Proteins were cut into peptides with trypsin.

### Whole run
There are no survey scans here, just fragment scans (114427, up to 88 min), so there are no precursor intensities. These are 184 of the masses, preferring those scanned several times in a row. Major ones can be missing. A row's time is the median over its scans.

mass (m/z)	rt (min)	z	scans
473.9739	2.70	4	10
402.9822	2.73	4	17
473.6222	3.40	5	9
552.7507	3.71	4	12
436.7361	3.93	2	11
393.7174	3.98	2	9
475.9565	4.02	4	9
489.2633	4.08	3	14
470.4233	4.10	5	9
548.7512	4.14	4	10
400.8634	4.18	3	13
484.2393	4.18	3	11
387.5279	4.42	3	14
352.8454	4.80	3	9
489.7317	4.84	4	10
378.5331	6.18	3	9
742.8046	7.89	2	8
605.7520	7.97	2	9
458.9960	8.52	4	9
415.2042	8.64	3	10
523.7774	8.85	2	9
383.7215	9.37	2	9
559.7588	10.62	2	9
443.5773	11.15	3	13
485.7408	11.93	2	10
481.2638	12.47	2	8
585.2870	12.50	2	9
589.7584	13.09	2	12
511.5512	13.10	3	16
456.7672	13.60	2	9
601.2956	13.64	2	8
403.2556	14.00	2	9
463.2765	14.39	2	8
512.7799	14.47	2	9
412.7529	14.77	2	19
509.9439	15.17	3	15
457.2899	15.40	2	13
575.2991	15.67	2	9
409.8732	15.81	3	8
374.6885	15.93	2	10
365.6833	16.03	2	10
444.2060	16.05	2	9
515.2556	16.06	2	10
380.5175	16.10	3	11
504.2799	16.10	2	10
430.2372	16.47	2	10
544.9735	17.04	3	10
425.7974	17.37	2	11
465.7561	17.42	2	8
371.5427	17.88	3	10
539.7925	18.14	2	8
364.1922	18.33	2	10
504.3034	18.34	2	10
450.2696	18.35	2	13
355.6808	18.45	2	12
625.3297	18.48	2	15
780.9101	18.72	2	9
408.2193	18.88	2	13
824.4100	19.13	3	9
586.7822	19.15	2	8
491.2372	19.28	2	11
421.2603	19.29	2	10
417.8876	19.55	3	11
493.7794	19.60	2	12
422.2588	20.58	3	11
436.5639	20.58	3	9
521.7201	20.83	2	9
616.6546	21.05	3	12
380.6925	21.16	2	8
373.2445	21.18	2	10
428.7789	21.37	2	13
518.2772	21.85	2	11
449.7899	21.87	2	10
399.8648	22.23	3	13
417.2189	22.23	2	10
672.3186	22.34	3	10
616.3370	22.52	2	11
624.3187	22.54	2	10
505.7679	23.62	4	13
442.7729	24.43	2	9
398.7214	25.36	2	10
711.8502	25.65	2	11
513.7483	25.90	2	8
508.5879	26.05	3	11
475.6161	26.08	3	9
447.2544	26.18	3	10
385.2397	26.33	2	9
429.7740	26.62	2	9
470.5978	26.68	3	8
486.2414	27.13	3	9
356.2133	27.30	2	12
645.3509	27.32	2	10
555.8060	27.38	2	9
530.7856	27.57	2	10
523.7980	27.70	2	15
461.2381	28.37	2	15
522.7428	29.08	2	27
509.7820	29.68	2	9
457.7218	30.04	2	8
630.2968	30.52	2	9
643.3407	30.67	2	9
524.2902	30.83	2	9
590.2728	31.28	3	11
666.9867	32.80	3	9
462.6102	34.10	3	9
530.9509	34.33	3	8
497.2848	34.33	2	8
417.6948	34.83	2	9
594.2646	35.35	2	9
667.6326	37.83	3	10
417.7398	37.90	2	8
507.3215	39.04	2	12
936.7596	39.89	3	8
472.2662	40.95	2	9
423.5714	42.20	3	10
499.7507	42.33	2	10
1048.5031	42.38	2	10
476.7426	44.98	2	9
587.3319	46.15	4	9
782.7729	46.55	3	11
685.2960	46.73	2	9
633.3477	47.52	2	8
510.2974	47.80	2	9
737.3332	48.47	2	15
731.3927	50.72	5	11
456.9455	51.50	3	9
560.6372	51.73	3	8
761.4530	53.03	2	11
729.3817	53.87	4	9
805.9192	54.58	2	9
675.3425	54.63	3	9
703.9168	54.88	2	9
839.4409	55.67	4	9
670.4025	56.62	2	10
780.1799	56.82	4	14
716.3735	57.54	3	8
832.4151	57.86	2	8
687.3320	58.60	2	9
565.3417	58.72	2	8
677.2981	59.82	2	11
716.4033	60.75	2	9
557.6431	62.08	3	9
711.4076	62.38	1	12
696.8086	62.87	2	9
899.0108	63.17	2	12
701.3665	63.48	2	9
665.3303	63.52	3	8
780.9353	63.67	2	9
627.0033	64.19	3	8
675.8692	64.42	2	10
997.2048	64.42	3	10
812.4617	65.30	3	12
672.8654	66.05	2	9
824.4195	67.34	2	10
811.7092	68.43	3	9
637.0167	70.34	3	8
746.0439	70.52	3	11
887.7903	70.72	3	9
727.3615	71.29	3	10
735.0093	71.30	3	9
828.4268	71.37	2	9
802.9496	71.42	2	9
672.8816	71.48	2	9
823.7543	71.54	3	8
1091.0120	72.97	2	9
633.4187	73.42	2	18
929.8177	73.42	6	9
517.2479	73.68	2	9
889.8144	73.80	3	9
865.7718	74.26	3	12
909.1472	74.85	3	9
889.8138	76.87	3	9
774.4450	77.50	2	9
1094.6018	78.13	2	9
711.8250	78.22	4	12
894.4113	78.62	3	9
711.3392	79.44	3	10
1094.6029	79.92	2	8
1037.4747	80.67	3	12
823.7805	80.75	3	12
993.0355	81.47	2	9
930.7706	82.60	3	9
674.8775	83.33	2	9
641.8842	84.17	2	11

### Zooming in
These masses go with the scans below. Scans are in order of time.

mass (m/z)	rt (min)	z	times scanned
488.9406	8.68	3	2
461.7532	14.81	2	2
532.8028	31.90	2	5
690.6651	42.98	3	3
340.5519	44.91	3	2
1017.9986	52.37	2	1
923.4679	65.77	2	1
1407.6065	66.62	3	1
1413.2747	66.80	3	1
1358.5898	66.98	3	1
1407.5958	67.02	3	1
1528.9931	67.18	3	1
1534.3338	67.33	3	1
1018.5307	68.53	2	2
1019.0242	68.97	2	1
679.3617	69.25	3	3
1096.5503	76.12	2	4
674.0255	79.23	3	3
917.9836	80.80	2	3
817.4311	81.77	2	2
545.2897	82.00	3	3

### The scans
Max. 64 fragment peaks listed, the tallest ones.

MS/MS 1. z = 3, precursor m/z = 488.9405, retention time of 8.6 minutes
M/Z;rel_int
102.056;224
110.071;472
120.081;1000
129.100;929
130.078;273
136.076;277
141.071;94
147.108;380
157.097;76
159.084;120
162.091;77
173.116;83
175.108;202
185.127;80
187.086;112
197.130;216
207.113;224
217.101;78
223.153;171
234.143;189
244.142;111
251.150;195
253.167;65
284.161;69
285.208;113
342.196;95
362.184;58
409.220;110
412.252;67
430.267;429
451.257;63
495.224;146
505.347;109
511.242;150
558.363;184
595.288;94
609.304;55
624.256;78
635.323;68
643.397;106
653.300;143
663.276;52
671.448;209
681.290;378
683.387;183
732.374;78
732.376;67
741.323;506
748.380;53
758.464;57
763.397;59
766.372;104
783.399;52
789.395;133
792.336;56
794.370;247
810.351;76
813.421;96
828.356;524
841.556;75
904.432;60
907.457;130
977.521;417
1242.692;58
Labelled peaks: 110.071 (imm H), 430.267 (y4), 681.290 (b6), 794.370 (b7), 102.056 (imm E), 671.448 (y6), 251.150 (b2), 234.143 (y2), 558.363 (y5), 223.153 (a2), 495.224 (b4), 907.457 (b8), 766.372 (a7), 624.256 (b5), 841.556 (y8), 284.161 (PVS internal), 412.252 (y4-H2O), 362.184 (b3-H2O), 663.276 (b6-H2O)
Match: HLEN(deam)EGIIKPVSK
Match confidence: firm

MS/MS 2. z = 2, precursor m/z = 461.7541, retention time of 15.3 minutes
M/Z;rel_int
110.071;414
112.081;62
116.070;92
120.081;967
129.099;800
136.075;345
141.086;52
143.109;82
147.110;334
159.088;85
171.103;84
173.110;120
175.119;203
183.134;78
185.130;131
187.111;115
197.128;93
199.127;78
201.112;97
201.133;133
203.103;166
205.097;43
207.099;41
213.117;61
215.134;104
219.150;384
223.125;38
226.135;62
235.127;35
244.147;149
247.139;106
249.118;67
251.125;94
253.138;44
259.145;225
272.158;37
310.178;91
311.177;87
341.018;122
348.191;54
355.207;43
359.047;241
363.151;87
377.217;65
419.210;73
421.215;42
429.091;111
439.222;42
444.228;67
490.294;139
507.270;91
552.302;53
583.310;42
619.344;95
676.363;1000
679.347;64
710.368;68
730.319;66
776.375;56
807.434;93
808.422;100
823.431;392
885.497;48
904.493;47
Labelled peaks: 676.363 (y6), 120.081 (imm F), 823.431 (y7), 219.150 (a2), 175.119 (y1), 490.294 (y4), 247.139 (b2), 619.344 (y5), 310.178 (y5++), 377.217 (y3)
Match: VFGEITTR
Match confidence: firm

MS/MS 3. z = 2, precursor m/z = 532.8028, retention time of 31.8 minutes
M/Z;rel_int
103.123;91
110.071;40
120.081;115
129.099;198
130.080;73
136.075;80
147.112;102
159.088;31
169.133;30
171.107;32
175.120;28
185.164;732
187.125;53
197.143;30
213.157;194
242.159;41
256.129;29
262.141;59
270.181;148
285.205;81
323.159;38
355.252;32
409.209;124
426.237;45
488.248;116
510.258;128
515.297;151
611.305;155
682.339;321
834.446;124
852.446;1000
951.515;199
Labelled peaks: 852.446 (y8), 185.164 (a2), 682.339 (y6), 951.515 (y9), 213.157 (b2), 611.305 (y5), 270.181 (b3), 510.258 (y4), 409.209 (y3), 834.446 (y8-H2O), 120.081 (imm F), 147.112 (y1), 262.141 (y2)
Match: IVGIATTFDK
Match confidence: firm

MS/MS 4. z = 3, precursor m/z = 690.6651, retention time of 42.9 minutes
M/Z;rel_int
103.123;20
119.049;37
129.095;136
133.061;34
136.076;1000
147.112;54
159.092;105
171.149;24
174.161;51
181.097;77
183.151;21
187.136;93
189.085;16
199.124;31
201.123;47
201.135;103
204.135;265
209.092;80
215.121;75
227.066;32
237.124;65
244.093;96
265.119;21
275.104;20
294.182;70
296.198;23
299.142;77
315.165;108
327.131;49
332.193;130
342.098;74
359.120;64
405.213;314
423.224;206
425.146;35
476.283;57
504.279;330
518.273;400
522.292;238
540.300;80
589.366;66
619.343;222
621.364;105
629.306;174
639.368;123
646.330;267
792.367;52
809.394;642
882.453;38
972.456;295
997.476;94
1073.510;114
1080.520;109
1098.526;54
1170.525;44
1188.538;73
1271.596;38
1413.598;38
Labelled peaks: 136.076 (imm Y), 809.394 (y6), 518.273 (y4), 972.456 (y7), 646.330 (y5), 204.135 (y2), 522.292 (b5-H2O), 423.224 (b4-H2O), 629.306 (y5-NH3), 332.193 (y3), 639.368 (b6), 1073.510 (y8), 1080.520 (b10-H2O), 315.165 (y3-NH3), 621.364 (b6-H2O), 159.092 (imm W), 244.093 (DQ internal), 997.476 (b9), 540.300 (b5), 209.092 (b2-H2O), 1188.538 (y9), 237.124 (TY-CO internal), 359.120 (DQD internal), 147.112 (y1), 1098.526 (b10), 792.367 (y6-NH3), 327.131 (YY internal), 201.123 (TV internal), 1170.525 (y9-H2O), 1413.598 (y11-H2O), 882.453 (b8), 265.119 (TY internal)
Match: EPLTVVDQDTYYQWQGK
Match confidence: firm

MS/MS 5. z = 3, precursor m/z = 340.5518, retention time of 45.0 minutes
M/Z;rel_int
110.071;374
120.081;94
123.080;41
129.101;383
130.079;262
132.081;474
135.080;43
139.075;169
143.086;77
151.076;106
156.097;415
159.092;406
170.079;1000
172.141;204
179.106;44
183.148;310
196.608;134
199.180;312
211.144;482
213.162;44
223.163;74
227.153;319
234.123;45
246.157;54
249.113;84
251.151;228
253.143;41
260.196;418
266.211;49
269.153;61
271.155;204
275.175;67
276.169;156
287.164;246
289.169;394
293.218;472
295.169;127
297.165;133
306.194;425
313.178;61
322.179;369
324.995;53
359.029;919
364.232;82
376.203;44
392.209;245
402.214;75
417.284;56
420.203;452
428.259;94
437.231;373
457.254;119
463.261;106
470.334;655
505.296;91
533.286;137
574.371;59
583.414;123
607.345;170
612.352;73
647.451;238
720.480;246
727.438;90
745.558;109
Labelled peaks: 470.334 (y4), 260.196 (y2), 159.092 (imm W), 129.101 (y1-H2O), 110.071 (imm H), 437.231 (b3), 720.480 (y6), 583.414 (y5), 364.232 (IHL internal), 417.284 (y7++)
Match: WIHLPIIK
Match confidence: firm

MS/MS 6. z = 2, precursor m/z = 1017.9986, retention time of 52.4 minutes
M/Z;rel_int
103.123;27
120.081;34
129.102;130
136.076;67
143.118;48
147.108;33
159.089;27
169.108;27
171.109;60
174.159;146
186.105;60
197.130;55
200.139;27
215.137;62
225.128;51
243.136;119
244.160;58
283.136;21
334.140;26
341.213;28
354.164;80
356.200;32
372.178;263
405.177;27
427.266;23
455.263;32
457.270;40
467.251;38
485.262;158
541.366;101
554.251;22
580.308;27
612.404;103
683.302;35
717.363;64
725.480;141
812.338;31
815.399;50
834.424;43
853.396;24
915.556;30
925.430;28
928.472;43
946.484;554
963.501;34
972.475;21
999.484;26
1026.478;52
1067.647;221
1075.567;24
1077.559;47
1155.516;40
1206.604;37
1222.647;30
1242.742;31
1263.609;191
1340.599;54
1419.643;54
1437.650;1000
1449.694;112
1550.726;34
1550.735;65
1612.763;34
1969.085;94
Labelled peaks: 1437.650 (y12), 372.178 (b3), 485.262 (b4), 243.136 (b2), 354.164 (b3-H2O), 136.076 (imm Y), 1550.735 (y13), 215.137 (a2), 1419.643 (y12-H2O), 1340.599 (y11), 1026.478 (y8), 457.270 (a4), 1155.516 (y9), 467.251 (b4-H2O), 683.302 (y5), 812.338 (y6), 925.430 (y7), 554.251 (y4)
Match: ELEIIPGQETLEEYESR
Match confidence: firm

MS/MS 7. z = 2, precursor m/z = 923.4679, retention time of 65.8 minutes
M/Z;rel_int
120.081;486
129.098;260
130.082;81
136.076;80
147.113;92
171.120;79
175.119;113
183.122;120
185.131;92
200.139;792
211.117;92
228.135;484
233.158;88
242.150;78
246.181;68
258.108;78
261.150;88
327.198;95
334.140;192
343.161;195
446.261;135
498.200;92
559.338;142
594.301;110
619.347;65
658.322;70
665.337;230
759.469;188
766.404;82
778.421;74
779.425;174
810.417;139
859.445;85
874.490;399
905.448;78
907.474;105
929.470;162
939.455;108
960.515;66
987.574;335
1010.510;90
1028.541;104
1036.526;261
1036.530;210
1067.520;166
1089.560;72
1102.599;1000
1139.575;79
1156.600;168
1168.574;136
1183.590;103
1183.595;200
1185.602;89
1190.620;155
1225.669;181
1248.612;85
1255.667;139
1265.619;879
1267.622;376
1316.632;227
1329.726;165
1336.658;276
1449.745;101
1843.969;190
Labelled peaks: 120.081 (imm F), 1156.600 (y10), 929.470 (y8), 1255.667 (y11), 1028.541 (y9), 147.113 (y1), 766.404 (y7), 136.076 (imm Y), 1139.575 (y10-NH3)
Match: FAGSEVVQVYFSALNSK
Match confidence: good

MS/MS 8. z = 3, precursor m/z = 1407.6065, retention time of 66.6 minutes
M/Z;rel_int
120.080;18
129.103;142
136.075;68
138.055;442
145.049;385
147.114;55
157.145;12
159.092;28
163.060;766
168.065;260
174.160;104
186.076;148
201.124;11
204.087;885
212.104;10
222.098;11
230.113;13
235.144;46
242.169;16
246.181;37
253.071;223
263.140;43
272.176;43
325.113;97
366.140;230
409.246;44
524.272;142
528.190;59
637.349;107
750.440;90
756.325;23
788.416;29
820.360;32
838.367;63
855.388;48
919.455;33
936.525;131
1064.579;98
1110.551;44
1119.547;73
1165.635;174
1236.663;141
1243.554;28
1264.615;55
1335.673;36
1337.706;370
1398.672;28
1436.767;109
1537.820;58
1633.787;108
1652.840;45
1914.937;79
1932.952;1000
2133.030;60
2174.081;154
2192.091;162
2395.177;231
Labelled peaks: 204.087 (HexNAc), 138.055 (HexNAc fragment), 1337.706 (y11), 168.065 (HexNAc-2H2O), 2395.177 (Y1), 366.140 (HexHexNAc), 1165.635 (y9), 2192.091 (Y0), 186.076 (HexNAc-H2O), 129.103 (y1-H2O), 524.272 (y4), 1236.663 (y10), 936.525 (y7), 1436.767 (y12), 637.349 (y5), 1064.579 (y8), 750.440 (y6), 136.075 (imm Y), 838.367 (b7-NH3), 528.190 (Hex2HexNAc), 1537.820 (y13), 147.114 (y1), 855.388 (b7), 235.144 (a2), 1652.840 (y14), 409.246 (y3), 263.140 (b2), 246.181 (y2), 159.092 (imm W), 756.325 (b6), 230.113 (TQ internal), 201.124 (TV internal), 212.104 (TQ-H2O internal)
Match: YVYNDTVTATQWLIDYVK carrying about 2029 Da of N-glycan of unsettled composition
Match confidence: good

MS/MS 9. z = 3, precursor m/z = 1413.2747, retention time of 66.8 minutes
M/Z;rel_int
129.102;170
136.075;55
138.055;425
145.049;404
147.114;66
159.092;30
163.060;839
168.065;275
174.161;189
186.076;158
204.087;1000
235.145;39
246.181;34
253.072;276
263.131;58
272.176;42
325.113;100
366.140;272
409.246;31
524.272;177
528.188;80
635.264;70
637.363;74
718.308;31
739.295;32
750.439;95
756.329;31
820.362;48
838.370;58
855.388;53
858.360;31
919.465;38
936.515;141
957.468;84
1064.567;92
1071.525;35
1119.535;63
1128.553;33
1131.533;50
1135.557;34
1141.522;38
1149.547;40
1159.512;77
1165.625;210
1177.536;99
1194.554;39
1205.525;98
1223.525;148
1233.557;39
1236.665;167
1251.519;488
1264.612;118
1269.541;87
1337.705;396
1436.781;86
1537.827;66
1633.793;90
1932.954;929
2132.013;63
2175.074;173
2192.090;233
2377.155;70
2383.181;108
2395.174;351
Labelled peaks: 204.087 (HexNAc), 138.055 (HexNAc fragment), 1337.705 (y11), 2395.174 (Y1), 168.065 (HexNAc-2H2O), 366.140 (HexHexNAc), 2192.090 (Y0), 1165.625 (y9), 524.272 (y4), 129.102 (y1-H2O), 1236.665 (y10), 186.076 (HexNAc-H2O), 936.515 (y7), 750.439 (y6), 1064.567 (y8), 1436.781 (y12), 528.188 (Hex2HexNAc), 637.363 (y5), 1537.827 (y13), 147.114 (y1), 838.370 (b7-NH3), 136.075 (imm Y), 855.388 (b7), 235.145 (a2), 246.181 (y2), 739.295 (b6-NH3), 409.246 (y3), 756.329 (b6), 159.092 (imm W)
Match: YVYNDTVTATQWLIDYVK carrying about 2044 Da of N-glycan of unsettled composition, taking the precursor as the M+2 isotope peak
Match confidence: good

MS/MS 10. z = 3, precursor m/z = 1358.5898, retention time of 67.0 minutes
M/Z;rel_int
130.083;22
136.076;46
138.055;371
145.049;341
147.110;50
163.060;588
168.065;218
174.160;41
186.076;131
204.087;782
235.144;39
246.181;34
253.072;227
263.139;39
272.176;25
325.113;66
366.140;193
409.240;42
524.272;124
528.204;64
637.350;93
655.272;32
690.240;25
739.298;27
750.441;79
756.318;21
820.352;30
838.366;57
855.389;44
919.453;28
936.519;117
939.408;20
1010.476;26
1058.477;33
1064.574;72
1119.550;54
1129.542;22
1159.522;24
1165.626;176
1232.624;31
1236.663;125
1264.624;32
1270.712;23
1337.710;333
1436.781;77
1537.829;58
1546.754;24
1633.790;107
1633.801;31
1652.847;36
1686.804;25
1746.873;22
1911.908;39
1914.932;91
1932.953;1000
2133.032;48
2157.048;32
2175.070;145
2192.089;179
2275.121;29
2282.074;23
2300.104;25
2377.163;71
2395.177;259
Labelled peaks: 204.087 (HexNAc), 138.055 (HexNAc fragment), 1337.710 (y11), 2395.177 (Y1), 168.065 (HexNAc-2H2O), 366.140 (HexHexNAc), 2192.089 (Y0), 1165.626 (y9), 186.076 (HexNAc-H2O), 1236.663 (y10), 524.272 (y4), 936.519 (y7), 637.350 (y5), 750.441 (y6), 1436.781 (y12), 1064.574 (y8), 1537.829 (y13), 838.366 (b7-NH3), 136.076 (imm Y), 855.389 (b7), 263.139 (b2), 235.144 (a2), 1652.847 (y14), 246.181 (y2), 655.272 (b5), 739.298 (b6-NH3), 756.318 (b6), 939.408 (b8-NH3)
Match: YVYNDTVTATQWLIDYVK, glycosylated (about 1882 Da of glycan, composition uncertain)
Match confidence: good

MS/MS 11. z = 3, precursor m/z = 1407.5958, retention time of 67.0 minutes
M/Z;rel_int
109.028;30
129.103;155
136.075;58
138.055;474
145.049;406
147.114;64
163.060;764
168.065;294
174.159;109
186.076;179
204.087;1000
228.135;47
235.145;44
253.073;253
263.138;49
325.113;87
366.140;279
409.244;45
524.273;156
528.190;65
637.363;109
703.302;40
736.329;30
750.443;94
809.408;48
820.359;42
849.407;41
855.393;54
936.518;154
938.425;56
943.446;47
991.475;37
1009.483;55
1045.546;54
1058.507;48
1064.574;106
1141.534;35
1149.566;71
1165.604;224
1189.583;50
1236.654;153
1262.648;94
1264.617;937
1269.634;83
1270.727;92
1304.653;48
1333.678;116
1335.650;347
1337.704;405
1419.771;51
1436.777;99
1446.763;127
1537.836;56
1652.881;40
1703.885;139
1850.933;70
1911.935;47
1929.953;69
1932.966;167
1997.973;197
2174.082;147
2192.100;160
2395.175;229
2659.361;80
Labelled peaks: 204.087 (HexNAc), 138.055 (HexNAc fragment), 1337.704 (y11), 168.065 (HexNAc-2H2O), 366.140 (HexHexNAc), 2395.175 (Y1), 1165.604 (y9), 186.076 (HexNAc-H2O), 2192.100 (Y0), 524.273 (y4), 129.103 (y1-H2O), 936.518 (y7), 1236.654 (y10), 637.363 (y5), 1064.574 (y8), 1436.777 (y12), 750.443 (y6), 1929.953 (y16), 528.190 (Hex2HexNAc), 147.114 (y1), 136.075 (imm Y), 938.425 (b8-H2O), 1537.836 (y13), 855.393 (b7), 1419.771 (y12-NH3), 263.138 (b2), 1911.935 (y16-H2O), 409.244 (y3), 235.145 (a2), 1652.881 (y14)
Match: YVYN(HexNAc2Hex10)DTVTATQWLIDYVK at M+2
Match confidence: good

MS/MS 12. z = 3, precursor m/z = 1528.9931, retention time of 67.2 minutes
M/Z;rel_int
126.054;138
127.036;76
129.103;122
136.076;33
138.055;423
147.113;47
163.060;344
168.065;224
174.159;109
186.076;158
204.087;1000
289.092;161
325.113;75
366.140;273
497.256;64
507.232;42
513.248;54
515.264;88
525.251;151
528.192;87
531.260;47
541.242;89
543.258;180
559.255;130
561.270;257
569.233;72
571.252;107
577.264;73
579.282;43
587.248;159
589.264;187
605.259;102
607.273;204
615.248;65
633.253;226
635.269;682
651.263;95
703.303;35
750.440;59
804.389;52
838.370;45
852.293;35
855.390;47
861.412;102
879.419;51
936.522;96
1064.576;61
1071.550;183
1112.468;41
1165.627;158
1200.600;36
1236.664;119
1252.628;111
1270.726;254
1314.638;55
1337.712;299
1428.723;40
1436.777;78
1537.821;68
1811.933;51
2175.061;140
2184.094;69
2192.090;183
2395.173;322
Labelled peaks: 204.087 (HexNAc), 138.055 (HexNAc fragment), 2395.173 (Y1), 1337.712 (y11), 366.140 (HexHexNAc), 168.065 (HexNAc-2H2O), 2192.090 (Y0), 1165.627 (y9), 186.076 (HexNAc-H2O), 129.103 (y1-H2O), 1236.664 (y10), 936.522 (y7), 528.192 (Hex2HexNAc), 1436.777 (y12), 1537.821 (y13), 1064.576 (y8), 750.440 (y6), 147.113 (y1), 855.390 (b7), 838.370 (b7-NH3), 136.076 (imm Y)
Match: YVYNDTVTATQWLIDYVK with an N-glycan of about 2393 Da, composition not settled
Match confidence: good

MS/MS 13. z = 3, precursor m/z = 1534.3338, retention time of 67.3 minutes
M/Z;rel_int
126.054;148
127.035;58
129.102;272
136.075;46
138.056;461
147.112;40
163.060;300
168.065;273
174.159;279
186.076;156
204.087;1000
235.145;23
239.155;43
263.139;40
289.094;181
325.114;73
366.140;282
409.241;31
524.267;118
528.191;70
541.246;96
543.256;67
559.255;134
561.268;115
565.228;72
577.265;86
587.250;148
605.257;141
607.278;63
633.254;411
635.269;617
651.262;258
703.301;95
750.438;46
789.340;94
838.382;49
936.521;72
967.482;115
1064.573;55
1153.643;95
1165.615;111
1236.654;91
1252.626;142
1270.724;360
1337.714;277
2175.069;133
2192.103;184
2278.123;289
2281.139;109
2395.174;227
Labelled peaks: 204.087 (HexNAc), 138.056 (HexNAc fragment), 366.140 (HexHexNAc), 1337.714 (y11), 168.065 (HexNAc-2H2O), 129.102 (y1-H2O), 2395.174 (Y1), 2192.103 (Y0), 186.076 (HexNAc-H2O), 524.267 (y4), 1165.615 (y9), 1236.654 (y10), 936.521 (y7), 528.191 (Hex2HexNAc), 1064.573 (y8), 750.438 (y6), 136.075 (imm Y), 263.139 (b2), 147.112 (y1), 409.241 (y3), 235.145 (a2)
Match: YVYNDTVTATQWLIDYVK carrying about 2409 Da of N-glycan of unsettled composition
Match confidence: good

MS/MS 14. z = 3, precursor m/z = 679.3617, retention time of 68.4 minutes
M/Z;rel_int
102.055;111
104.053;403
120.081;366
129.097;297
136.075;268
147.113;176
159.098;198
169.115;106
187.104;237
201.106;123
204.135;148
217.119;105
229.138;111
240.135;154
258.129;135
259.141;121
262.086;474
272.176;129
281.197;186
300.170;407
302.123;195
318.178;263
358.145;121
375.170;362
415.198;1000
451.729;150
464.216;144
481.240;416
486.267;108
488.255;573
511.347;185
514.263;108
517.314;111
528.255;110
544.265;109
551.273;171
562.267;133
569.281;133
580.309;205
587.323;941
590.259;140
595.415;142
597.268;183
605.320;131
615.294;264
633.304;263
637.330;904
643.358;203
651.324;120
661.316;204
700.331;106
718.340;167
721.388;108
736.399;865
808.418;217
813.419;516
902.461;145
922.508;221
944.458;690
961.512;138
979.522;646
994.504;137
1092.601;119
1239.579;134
Labelled peaks: 587.323 (b5), 637.330 (y6), 736.399 (y7), 944.458 (b8), 979.522 (y10), 488.255 (b4), 813.419 (b7), 262.086 (b2), 481.240 (y4), 300.170 (y3-H2O), 104.053 (imm M), 375.170 (b3), 136.075 (imm Y), 318.178 (y3), 922.508 (y9), 580.309 (y5), 147.113 (y1), 204.135 (y2), 464.216 (y4-NH3), 961.512 (y18++), 358.145 (b3-NH3), 1092.601 (y11), 102.055 (imm E)
Match: NM(ox)IIVPEMIGSVVGVYNGK
Match confidence: good

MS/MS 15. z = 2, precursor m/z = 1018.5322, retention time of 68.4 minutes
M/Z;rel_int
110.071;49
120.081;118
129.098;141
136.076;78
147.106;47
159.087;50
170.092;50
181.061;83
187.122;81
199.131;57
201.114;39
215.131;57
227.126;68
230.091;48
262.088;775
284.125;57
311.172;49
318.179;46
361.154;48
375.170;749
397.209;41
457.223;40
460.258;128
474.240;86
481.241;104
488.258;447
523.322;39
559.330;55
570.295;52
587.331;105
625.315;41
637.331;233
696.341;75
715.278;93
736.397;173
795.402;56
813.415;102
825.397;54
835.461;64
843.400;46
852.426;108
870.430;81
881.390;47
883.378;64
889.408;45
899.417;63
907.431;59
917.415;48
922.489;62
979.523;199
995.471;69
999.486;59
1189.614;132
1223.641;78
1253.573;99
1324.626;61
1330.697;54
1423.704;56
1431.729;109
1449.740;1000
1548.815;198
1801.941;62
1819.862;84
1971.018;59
Same neutral mass as scan 14, at another charge and at about the same time. The peaks in common include scan 14's b5, b7, y3, y4, y6, y7, y9 and y10.
Labelled peaks: 1449.740 (y14), 262.088 (b2), 375.170 (b3), 488.258 (b4), 637.331 (y6), 979.523 (y10), 1548.815 (y15), 736.397 (y7), 460.258 (a4), 1431.729 (y14-H2O), 587.331 (b5), 481.241 (y4), 813.415 (b7), 136.076 (imm Y), 1223.641 (y12), 835.461 (y8), 922.489 (y9), 795.402 (b7-H2O), 559.330 (a5), 570.295 (b5-NH3), 311.172 (b3-CH4SO), 318.179 (y3), 523.322 (b5-CH4SO)
Match: NM(ox)IIVPEMIGSVVGVYNGK
Match confidence: firm

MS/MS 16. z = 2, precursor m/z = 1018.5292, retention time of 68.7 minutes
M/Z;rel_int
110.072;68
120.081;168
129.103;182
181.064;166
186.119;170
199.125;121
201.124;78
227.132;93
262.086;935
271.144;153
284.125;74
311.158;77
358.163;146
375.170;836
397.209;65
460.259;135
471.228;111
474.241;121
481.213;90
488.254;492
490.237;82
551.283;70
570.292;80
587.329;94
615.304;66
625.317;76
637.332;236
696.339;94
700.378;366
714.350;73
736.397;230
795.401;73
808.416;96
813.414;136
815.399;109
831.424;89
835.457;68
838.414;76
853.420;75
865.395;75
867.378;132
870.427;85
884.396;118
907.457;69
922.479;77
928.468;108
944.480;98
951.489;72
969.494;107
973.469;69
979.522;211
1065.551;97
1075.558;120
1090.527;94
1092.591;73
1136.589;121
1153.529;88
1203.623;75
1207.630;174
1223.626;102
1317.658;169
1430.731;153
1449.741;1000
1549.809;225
Same precursor as scan 15 and at about the same time. Recurring here: that scan's b5, b7, y6, y7, y8, y10, y12 and y14.
Labelled peaks: 1449.741 (y14), 262.086 (b2), 375.170 (b3), 488.254 (b4), 637.332 (y6), 736.397 (y7), 979.522 (y10), 129.103 (y1-H2O), 813.414 (b7), 460.259 (a4), 471.228 (b4-NH3), 1223.626 (y12), 587.329 (b5), 570.292 (b5-NH3), 1092.591 (y11), 795.401 (b7-H2O), 835.457 (y8)
Match: NM(ox)IIVPEMIGSVVGVYNGK
Match confidence: firm

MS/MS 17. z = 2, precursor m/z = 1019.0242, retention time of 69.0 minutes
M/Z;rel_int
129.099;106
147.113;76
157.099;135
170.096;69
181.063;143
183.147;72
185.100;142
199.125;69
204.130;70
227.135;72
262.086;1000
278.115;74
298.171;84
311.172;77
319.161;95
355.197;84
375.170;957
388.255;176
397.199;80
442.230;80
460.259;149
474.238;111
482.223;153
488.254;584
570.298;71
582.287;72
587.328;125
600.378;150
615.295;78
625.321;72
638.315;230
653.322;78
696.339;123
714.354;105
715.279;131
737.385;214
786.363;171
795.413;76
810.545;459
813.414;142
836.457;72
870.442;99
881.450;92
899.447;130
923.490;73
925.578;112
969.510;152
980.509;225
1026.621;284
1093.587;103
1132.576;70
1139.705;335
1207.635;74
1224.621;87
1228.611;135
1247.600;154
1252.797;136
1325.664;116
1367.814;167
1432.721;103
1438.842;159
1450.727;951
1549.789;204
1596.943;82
Compared with scan 14, this peptide measures about 0.97 Da heavier. The peaks in common include scan 14's b2, b3, b4, b5, b7 and y1. Moved by the same mass: scan 14's y4 to 482.223, y6 to 638.315, y7 to 737.385, y9 to 923.490, y10 to 980.509.
Labelled peaks: 262.086 (b2), 375.170 (b3), 1450.727 (y14), 488.254 (b4), 638.315 (y6), 980.509 (y10), 737.385 (y7), 1549.789 (y15), 482.223 (y4), 460.259 (a4), 813.414 (b7), 587.328 (b5), 1093.587 (y11), 1432.721 (y14-H2O), 319.161 (y3), 1224.621 (y12), 311.172 (b3-CH4SO), 147.113 (y1), 795.413 (b7-H2O), 923.490 (y9), 836.457 (y8), 570.298 (b5-NH3)
Match: NM(ox)IIVPEMIGSVVGVYN(deam)GK
Match confidence: firm

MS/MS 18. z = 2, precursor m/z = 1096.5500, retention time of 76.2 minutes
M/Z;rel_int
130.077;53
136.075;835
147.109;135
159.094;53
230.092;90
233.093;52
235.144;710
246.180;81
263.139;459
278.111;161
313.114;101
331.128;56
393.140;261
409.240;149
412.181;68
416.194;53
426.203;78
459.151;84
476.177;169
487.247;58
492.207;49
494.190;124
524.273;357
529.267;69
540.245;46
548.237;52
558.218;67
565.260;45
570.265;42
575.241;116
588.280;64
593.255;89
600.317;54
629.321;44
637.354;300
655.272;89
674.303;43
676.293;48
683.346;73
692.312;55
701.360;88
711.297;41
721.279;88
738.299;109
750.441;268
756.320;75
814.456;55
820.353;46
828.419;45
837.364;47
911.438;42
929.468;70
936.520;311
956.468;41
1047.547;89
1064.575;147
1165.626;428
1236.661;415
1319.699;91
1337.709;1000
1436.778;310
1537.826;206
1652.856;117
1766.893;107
Labelled peaks: 1337.709 (y11), 136.075 (imm Y), 235.144 (a2), 263.139 (b2), 1165.626 (y9), 1236.661 (y10), 524.273 (y4), 936.520 (y7), 1436.778 (y12), 637.354 (y5), 750.441 (y6), 393.140 (YND internal), 1537.826 (y13), 278.111 (YN internal), 409.240 (y3), 1064.575 (y8), 494.190 (YNDT internal), 1652.856 (y14), 1766.893 (y15), 1319.699 (y11-H2O), 655.272 (b5), 1047.547 (y8-NH3), 246.180 (y2), 426.203 (b3), 756.320 (b6), 416.194 (TQW internal), 159.094 (imm W), 492.207 (VYND internal), 540.245 (b4)
Match: YVYNDTVTATQWLIDYVK
Match confidence: firm

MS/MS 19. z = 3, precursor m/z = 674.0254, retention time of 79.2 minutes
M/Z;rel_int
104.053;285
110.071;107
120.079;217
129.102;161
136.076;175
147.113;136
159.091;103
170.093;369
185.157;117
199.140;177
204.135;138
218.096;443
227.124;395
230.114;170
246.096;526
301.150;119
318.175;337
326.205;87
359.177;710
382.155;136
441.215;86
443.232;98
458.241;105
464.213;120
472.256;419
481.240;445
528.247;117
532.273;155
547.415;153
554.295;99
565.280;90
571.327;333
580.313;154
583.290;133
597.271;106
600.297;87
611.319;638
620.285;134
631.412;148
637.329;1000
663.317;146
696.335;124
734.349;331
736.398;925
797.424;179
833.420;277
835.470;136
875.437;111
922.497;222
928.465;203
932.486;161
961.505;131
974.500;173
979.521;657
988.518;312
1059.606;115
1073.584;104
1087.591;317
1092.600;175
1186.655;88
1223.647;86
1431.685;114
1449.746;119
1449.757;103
Against scan 16, this peptide measures about 15.99 Da lighter. Recurring here: scan 16's y6, y7, y8, y10, y11, y12 and y14. Shifted by that mass: scan 16's b3 to 359.177, b4 to 472.256, b5 to 571.327, b7 to 797.424.
Labelled peaks: 637.329 (y6), 736.398 (y7), 359.177 (b3), 979.521 (y10), 481.240 (y4), 218.096 (a2), 472.256 (b4), 318.175 (y3), 571.327 (b5), 104.053 (imm M), 922.497 (y9), 928.465 (b8), 797.424 (b7), 1092.600 (y11), 136.076 (imm Y), 129.102 (y1-H2O), 580.313 (y5), 204.135 (y2), 147.113 (y1), 835.470 (y8), 961.505 (y10-H2O), 464.213 (y4-NH3), 1449.746 (y14), 301.150 (y3-NH3), 528.247 (PEMIG internal), 554.295 (b5-NH3), 1223.647 (y12)
Match: NMIIVPEMIGSVVGVYNGK
Match confidence: firm

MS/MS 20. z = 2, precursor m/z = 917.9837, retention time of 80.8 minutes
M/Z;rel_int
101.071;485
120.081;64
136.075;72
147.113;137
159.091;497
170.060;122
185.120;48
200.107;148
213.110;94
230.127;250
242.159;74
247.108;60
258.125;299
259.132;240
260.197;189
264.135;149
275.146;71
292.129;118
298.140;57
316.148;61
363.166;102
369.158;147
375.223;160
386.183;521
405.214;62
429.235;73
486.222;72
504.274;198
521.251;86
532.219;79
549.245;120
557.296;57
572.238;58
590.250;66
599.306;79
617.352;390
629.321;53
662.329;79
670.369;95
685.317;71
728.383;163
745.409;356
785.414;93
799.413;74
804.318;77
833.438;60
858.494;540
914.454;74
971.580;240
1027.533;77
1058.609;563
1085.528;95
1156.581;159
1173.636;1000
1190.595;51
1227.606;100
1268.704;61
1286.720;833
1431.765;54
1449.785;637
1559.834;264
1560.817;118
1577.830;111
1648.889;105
Labelled peaks: no ion series assigned
Match: unidentified

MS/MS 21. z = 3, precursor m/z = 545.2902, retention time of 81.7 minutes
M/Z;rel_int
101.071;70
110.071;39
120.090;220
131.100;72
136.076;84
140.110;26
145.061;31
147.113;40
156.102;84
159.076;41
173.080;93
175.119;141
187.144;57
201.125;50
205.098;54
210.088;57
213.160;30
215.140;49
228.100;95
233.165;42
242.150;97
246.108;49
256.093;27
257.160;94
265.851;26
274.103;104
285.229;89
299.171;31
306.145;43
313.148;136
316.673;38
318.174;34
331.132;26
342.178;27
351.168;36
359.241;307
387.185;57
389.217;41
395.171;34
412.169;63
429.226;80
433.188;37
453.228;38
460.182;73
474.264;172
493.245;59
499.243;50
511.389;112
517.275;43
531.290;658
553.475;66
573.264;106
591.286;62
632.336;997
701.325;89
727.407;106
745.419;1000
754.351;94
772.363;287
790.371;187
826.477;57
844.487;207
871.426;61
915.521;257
Labelled peaks: 745.419 (y7), 632.336 (y6), 531.290 (y5), 359.241 (y3), 772.363 (b8-H2O), 915.521 (y9), 844.487 (y8), 790.371 (b8), 474.264 (y4), 175.119 (y1), 573.264 (b6-H2O), 727.407 (y7-H2O), 274.103 (b3), 242.150 (LQ internal), 701.325 (b7-H2O), 460.182 (b5-H2O), 101.071 (imm Q), 591.286 (b6), 871.426 (b9-H2O), 826.477 (y8-H2O), 187.144 (LT-CO internal), 387.185 (LTGD internal), 205.098 (GF internal), 215.140 (LT internal), 246.108 (a3), 306.145 (TGF internal), 159.076 (GT internal), 389.217 (FLQ internal), 316.673 (y6++), 299.171 (QAV internal), 145.061 (a2), 213.160 (VL internal), 256.093 (b3-H2O)
Match: DGTGFLQAVLTGDLAR
Match confidence: firm

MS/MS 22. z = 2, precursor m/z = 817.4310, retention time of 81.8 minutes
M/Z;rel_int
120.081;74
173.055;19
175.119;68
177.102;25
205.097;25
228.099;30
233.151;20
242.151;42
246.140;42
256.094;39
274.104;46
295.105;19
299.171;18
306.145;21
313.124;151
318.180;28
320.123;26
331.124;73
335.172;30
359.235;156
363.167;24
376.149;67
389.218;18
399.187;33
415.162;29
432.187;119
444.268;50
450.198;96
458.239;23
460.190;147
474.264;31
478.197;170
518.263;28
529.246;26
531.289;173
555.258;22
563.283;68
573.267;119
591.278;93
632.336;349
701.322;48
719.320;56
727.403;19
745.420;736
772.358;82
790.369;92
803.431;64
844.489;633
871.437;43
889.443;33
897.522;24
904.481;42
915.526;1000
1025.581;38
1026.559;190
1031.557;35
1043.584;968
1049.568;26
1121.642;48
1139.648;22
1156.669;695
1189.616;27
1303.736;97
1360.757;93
The same neutral mass as scan 21, in a different charge state and at about the same time. Recurring here: that scan's b8, y1, y4, y5, y6, y7, y8 and y9.
Labelled peaks: 915.526 (y9), 1043.584 (y10), 745.420 (y7), 1156.669 (y11), 844.489 (y8), 632.336 (y6), 1026.559 (y10-NH3), 531.289 (y5), 478.197 (b5), 573.267 (b6-H2O), 1303.736 (y12), 450.198 (a5), 1360.757 (y13), 591.278 (b6), 790.369 (b8), 772.358 (b8-H2O), 120.081 (imm F), 331.124 (b4), 563.283 (a6), 175.119 (y1), 701.322 (b7-H2O), 274.104 (b3), 871.437 (b9-H2O), 242.151 (LQ internal), 256.094 (b3-H2O), 1025.581 (y10-H2O), 889.443 (b9), 474.264 (y4), 318.180 (GFL internal), 205.097 (GF internal), 177.102 (GF-CO internal), 897.522 (y9-H2O), 363.167 (GTGF internal), 1139.648 (y11-NH3), 306.145 (TGF internal), 727.403 (y7-H2O), 173.055 (b2), 389.218 (FLQ internal), 299.171 (QAV internal)
Match: DGTGFLQAVLTGDLAR
Match confidence: firm
Further peaks fit a co-eluting peptide: IALVHDIAESLVGDITPFDPVTK, 3+, precursor 817.44. Ions: 803.431 (y7), 904.481 (y8), 1049.568 (b10), 1189.616 (y11)

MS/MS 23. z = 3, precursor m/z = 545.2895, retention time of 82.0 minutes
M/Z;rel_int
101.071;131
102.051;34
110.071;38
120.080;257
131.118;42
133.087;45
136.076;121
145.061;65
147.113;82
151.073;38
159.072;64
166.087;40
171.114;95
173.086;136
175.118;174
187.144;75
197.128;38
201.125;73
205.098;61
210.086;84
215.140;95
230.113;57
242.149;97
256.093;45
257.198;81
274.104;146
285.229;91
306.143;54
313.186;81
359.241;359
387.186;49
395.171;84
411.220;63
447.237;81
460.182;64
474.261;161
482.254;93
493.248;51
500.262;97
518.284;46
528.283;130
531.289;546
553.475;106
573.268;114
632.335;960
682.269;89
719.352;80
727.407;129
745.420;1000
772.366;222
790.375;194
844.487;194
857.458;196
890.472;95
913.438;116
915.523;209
Same neutral mass as scan 22, in a different charge state and at about the same time. Shared peaks include scan 22's b8, y1, y4, y5, y6, y7, y8 and y9.
Labelled peaks: 745.420 (y7), 632.335 (y6), 531.289 (y5), 359.241 (y3), 120.080 (imm F), 772.366 (b8-H2O), 915.523 (y9), 790.375 (b8), 844.487 (y8), 175.118 (y1), 474.261 (y4), 274.104 (b3), 101.071 (imm Q), 727.407 (y7-H2O), 573.268 (b6-H2O), 242.149 (LQ internal), 215.140 (LT internal), 171.114 (AV internal), 313.186 (LQA internal), 187.144 (LT-CO internal), 145.061 (a2), 460.182 (b5-H2O), 205.098 (GF internal), 306.143 (TGF internal), 387.186 (LTGD internal), 256.093 (b3-H2O), 197.128 (LT-H2O internal)
Match: DGTGFLQAVLTGDLAR
Match confidence: firm

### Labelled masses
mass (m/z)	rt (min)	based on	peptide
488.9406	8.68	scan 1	HLEN(deam)EGIIKPVSK
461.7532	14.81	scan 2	VFGEITTR
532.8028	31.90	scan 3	IVGIATTFDK
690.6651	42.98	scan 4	EPLTVVDQDTYYQWQGK
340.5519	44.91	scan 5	WIHLPIIK
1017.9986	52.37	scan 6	ELEIIPGQETLEEYESR
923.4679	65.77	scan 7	FAGSEVVQVYFSALNSK
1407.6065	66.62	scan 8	YVYNDTVTATQWLIDYVK plus an N-glycan near 2029 Da; its composition is open
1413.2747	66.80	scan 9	YVYNDTVTATQWLIDYVK with an N-glycan of about 2044 Da, composition not settled, taking the precursor as the M+2 isotope peak
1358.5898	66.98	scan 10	YVYNDTVTATQWLIDYVK plus an N-glycan near 1882 Da; its composition is open
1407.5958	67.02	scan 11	YVYN(HexNAc2Hex10)DTVTATQWLIDYVK at M+2
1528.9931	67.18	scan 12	YVYNDTVTATQWLIDYVK plus an N-glycan near 2393 Da; its composition is open
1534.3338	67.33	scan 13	YVYNDTVTATQWLIDYVK carrying about 2409 Da of N-glycan of unsettled composition
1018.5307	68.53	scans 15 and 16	NM(ox)IIVPEMIGSVVGVYNGK
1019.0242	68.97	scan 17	NM(ox)IIVPEMIGSVVGVYN(deam)GK
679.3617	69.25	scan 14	NM(ox)IIVPEMIGSVVGVYNGK
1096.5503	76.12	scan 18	YVYNDTVTATQWLIDYVK
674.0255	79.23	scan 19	NMIIVPEMIGSVVGVYNGK
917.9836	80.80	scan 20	no label
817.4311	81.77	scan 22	DGTGFLQAVLTGDLAR
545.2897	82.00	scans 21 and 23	DGTGFLQAVLTGDLAR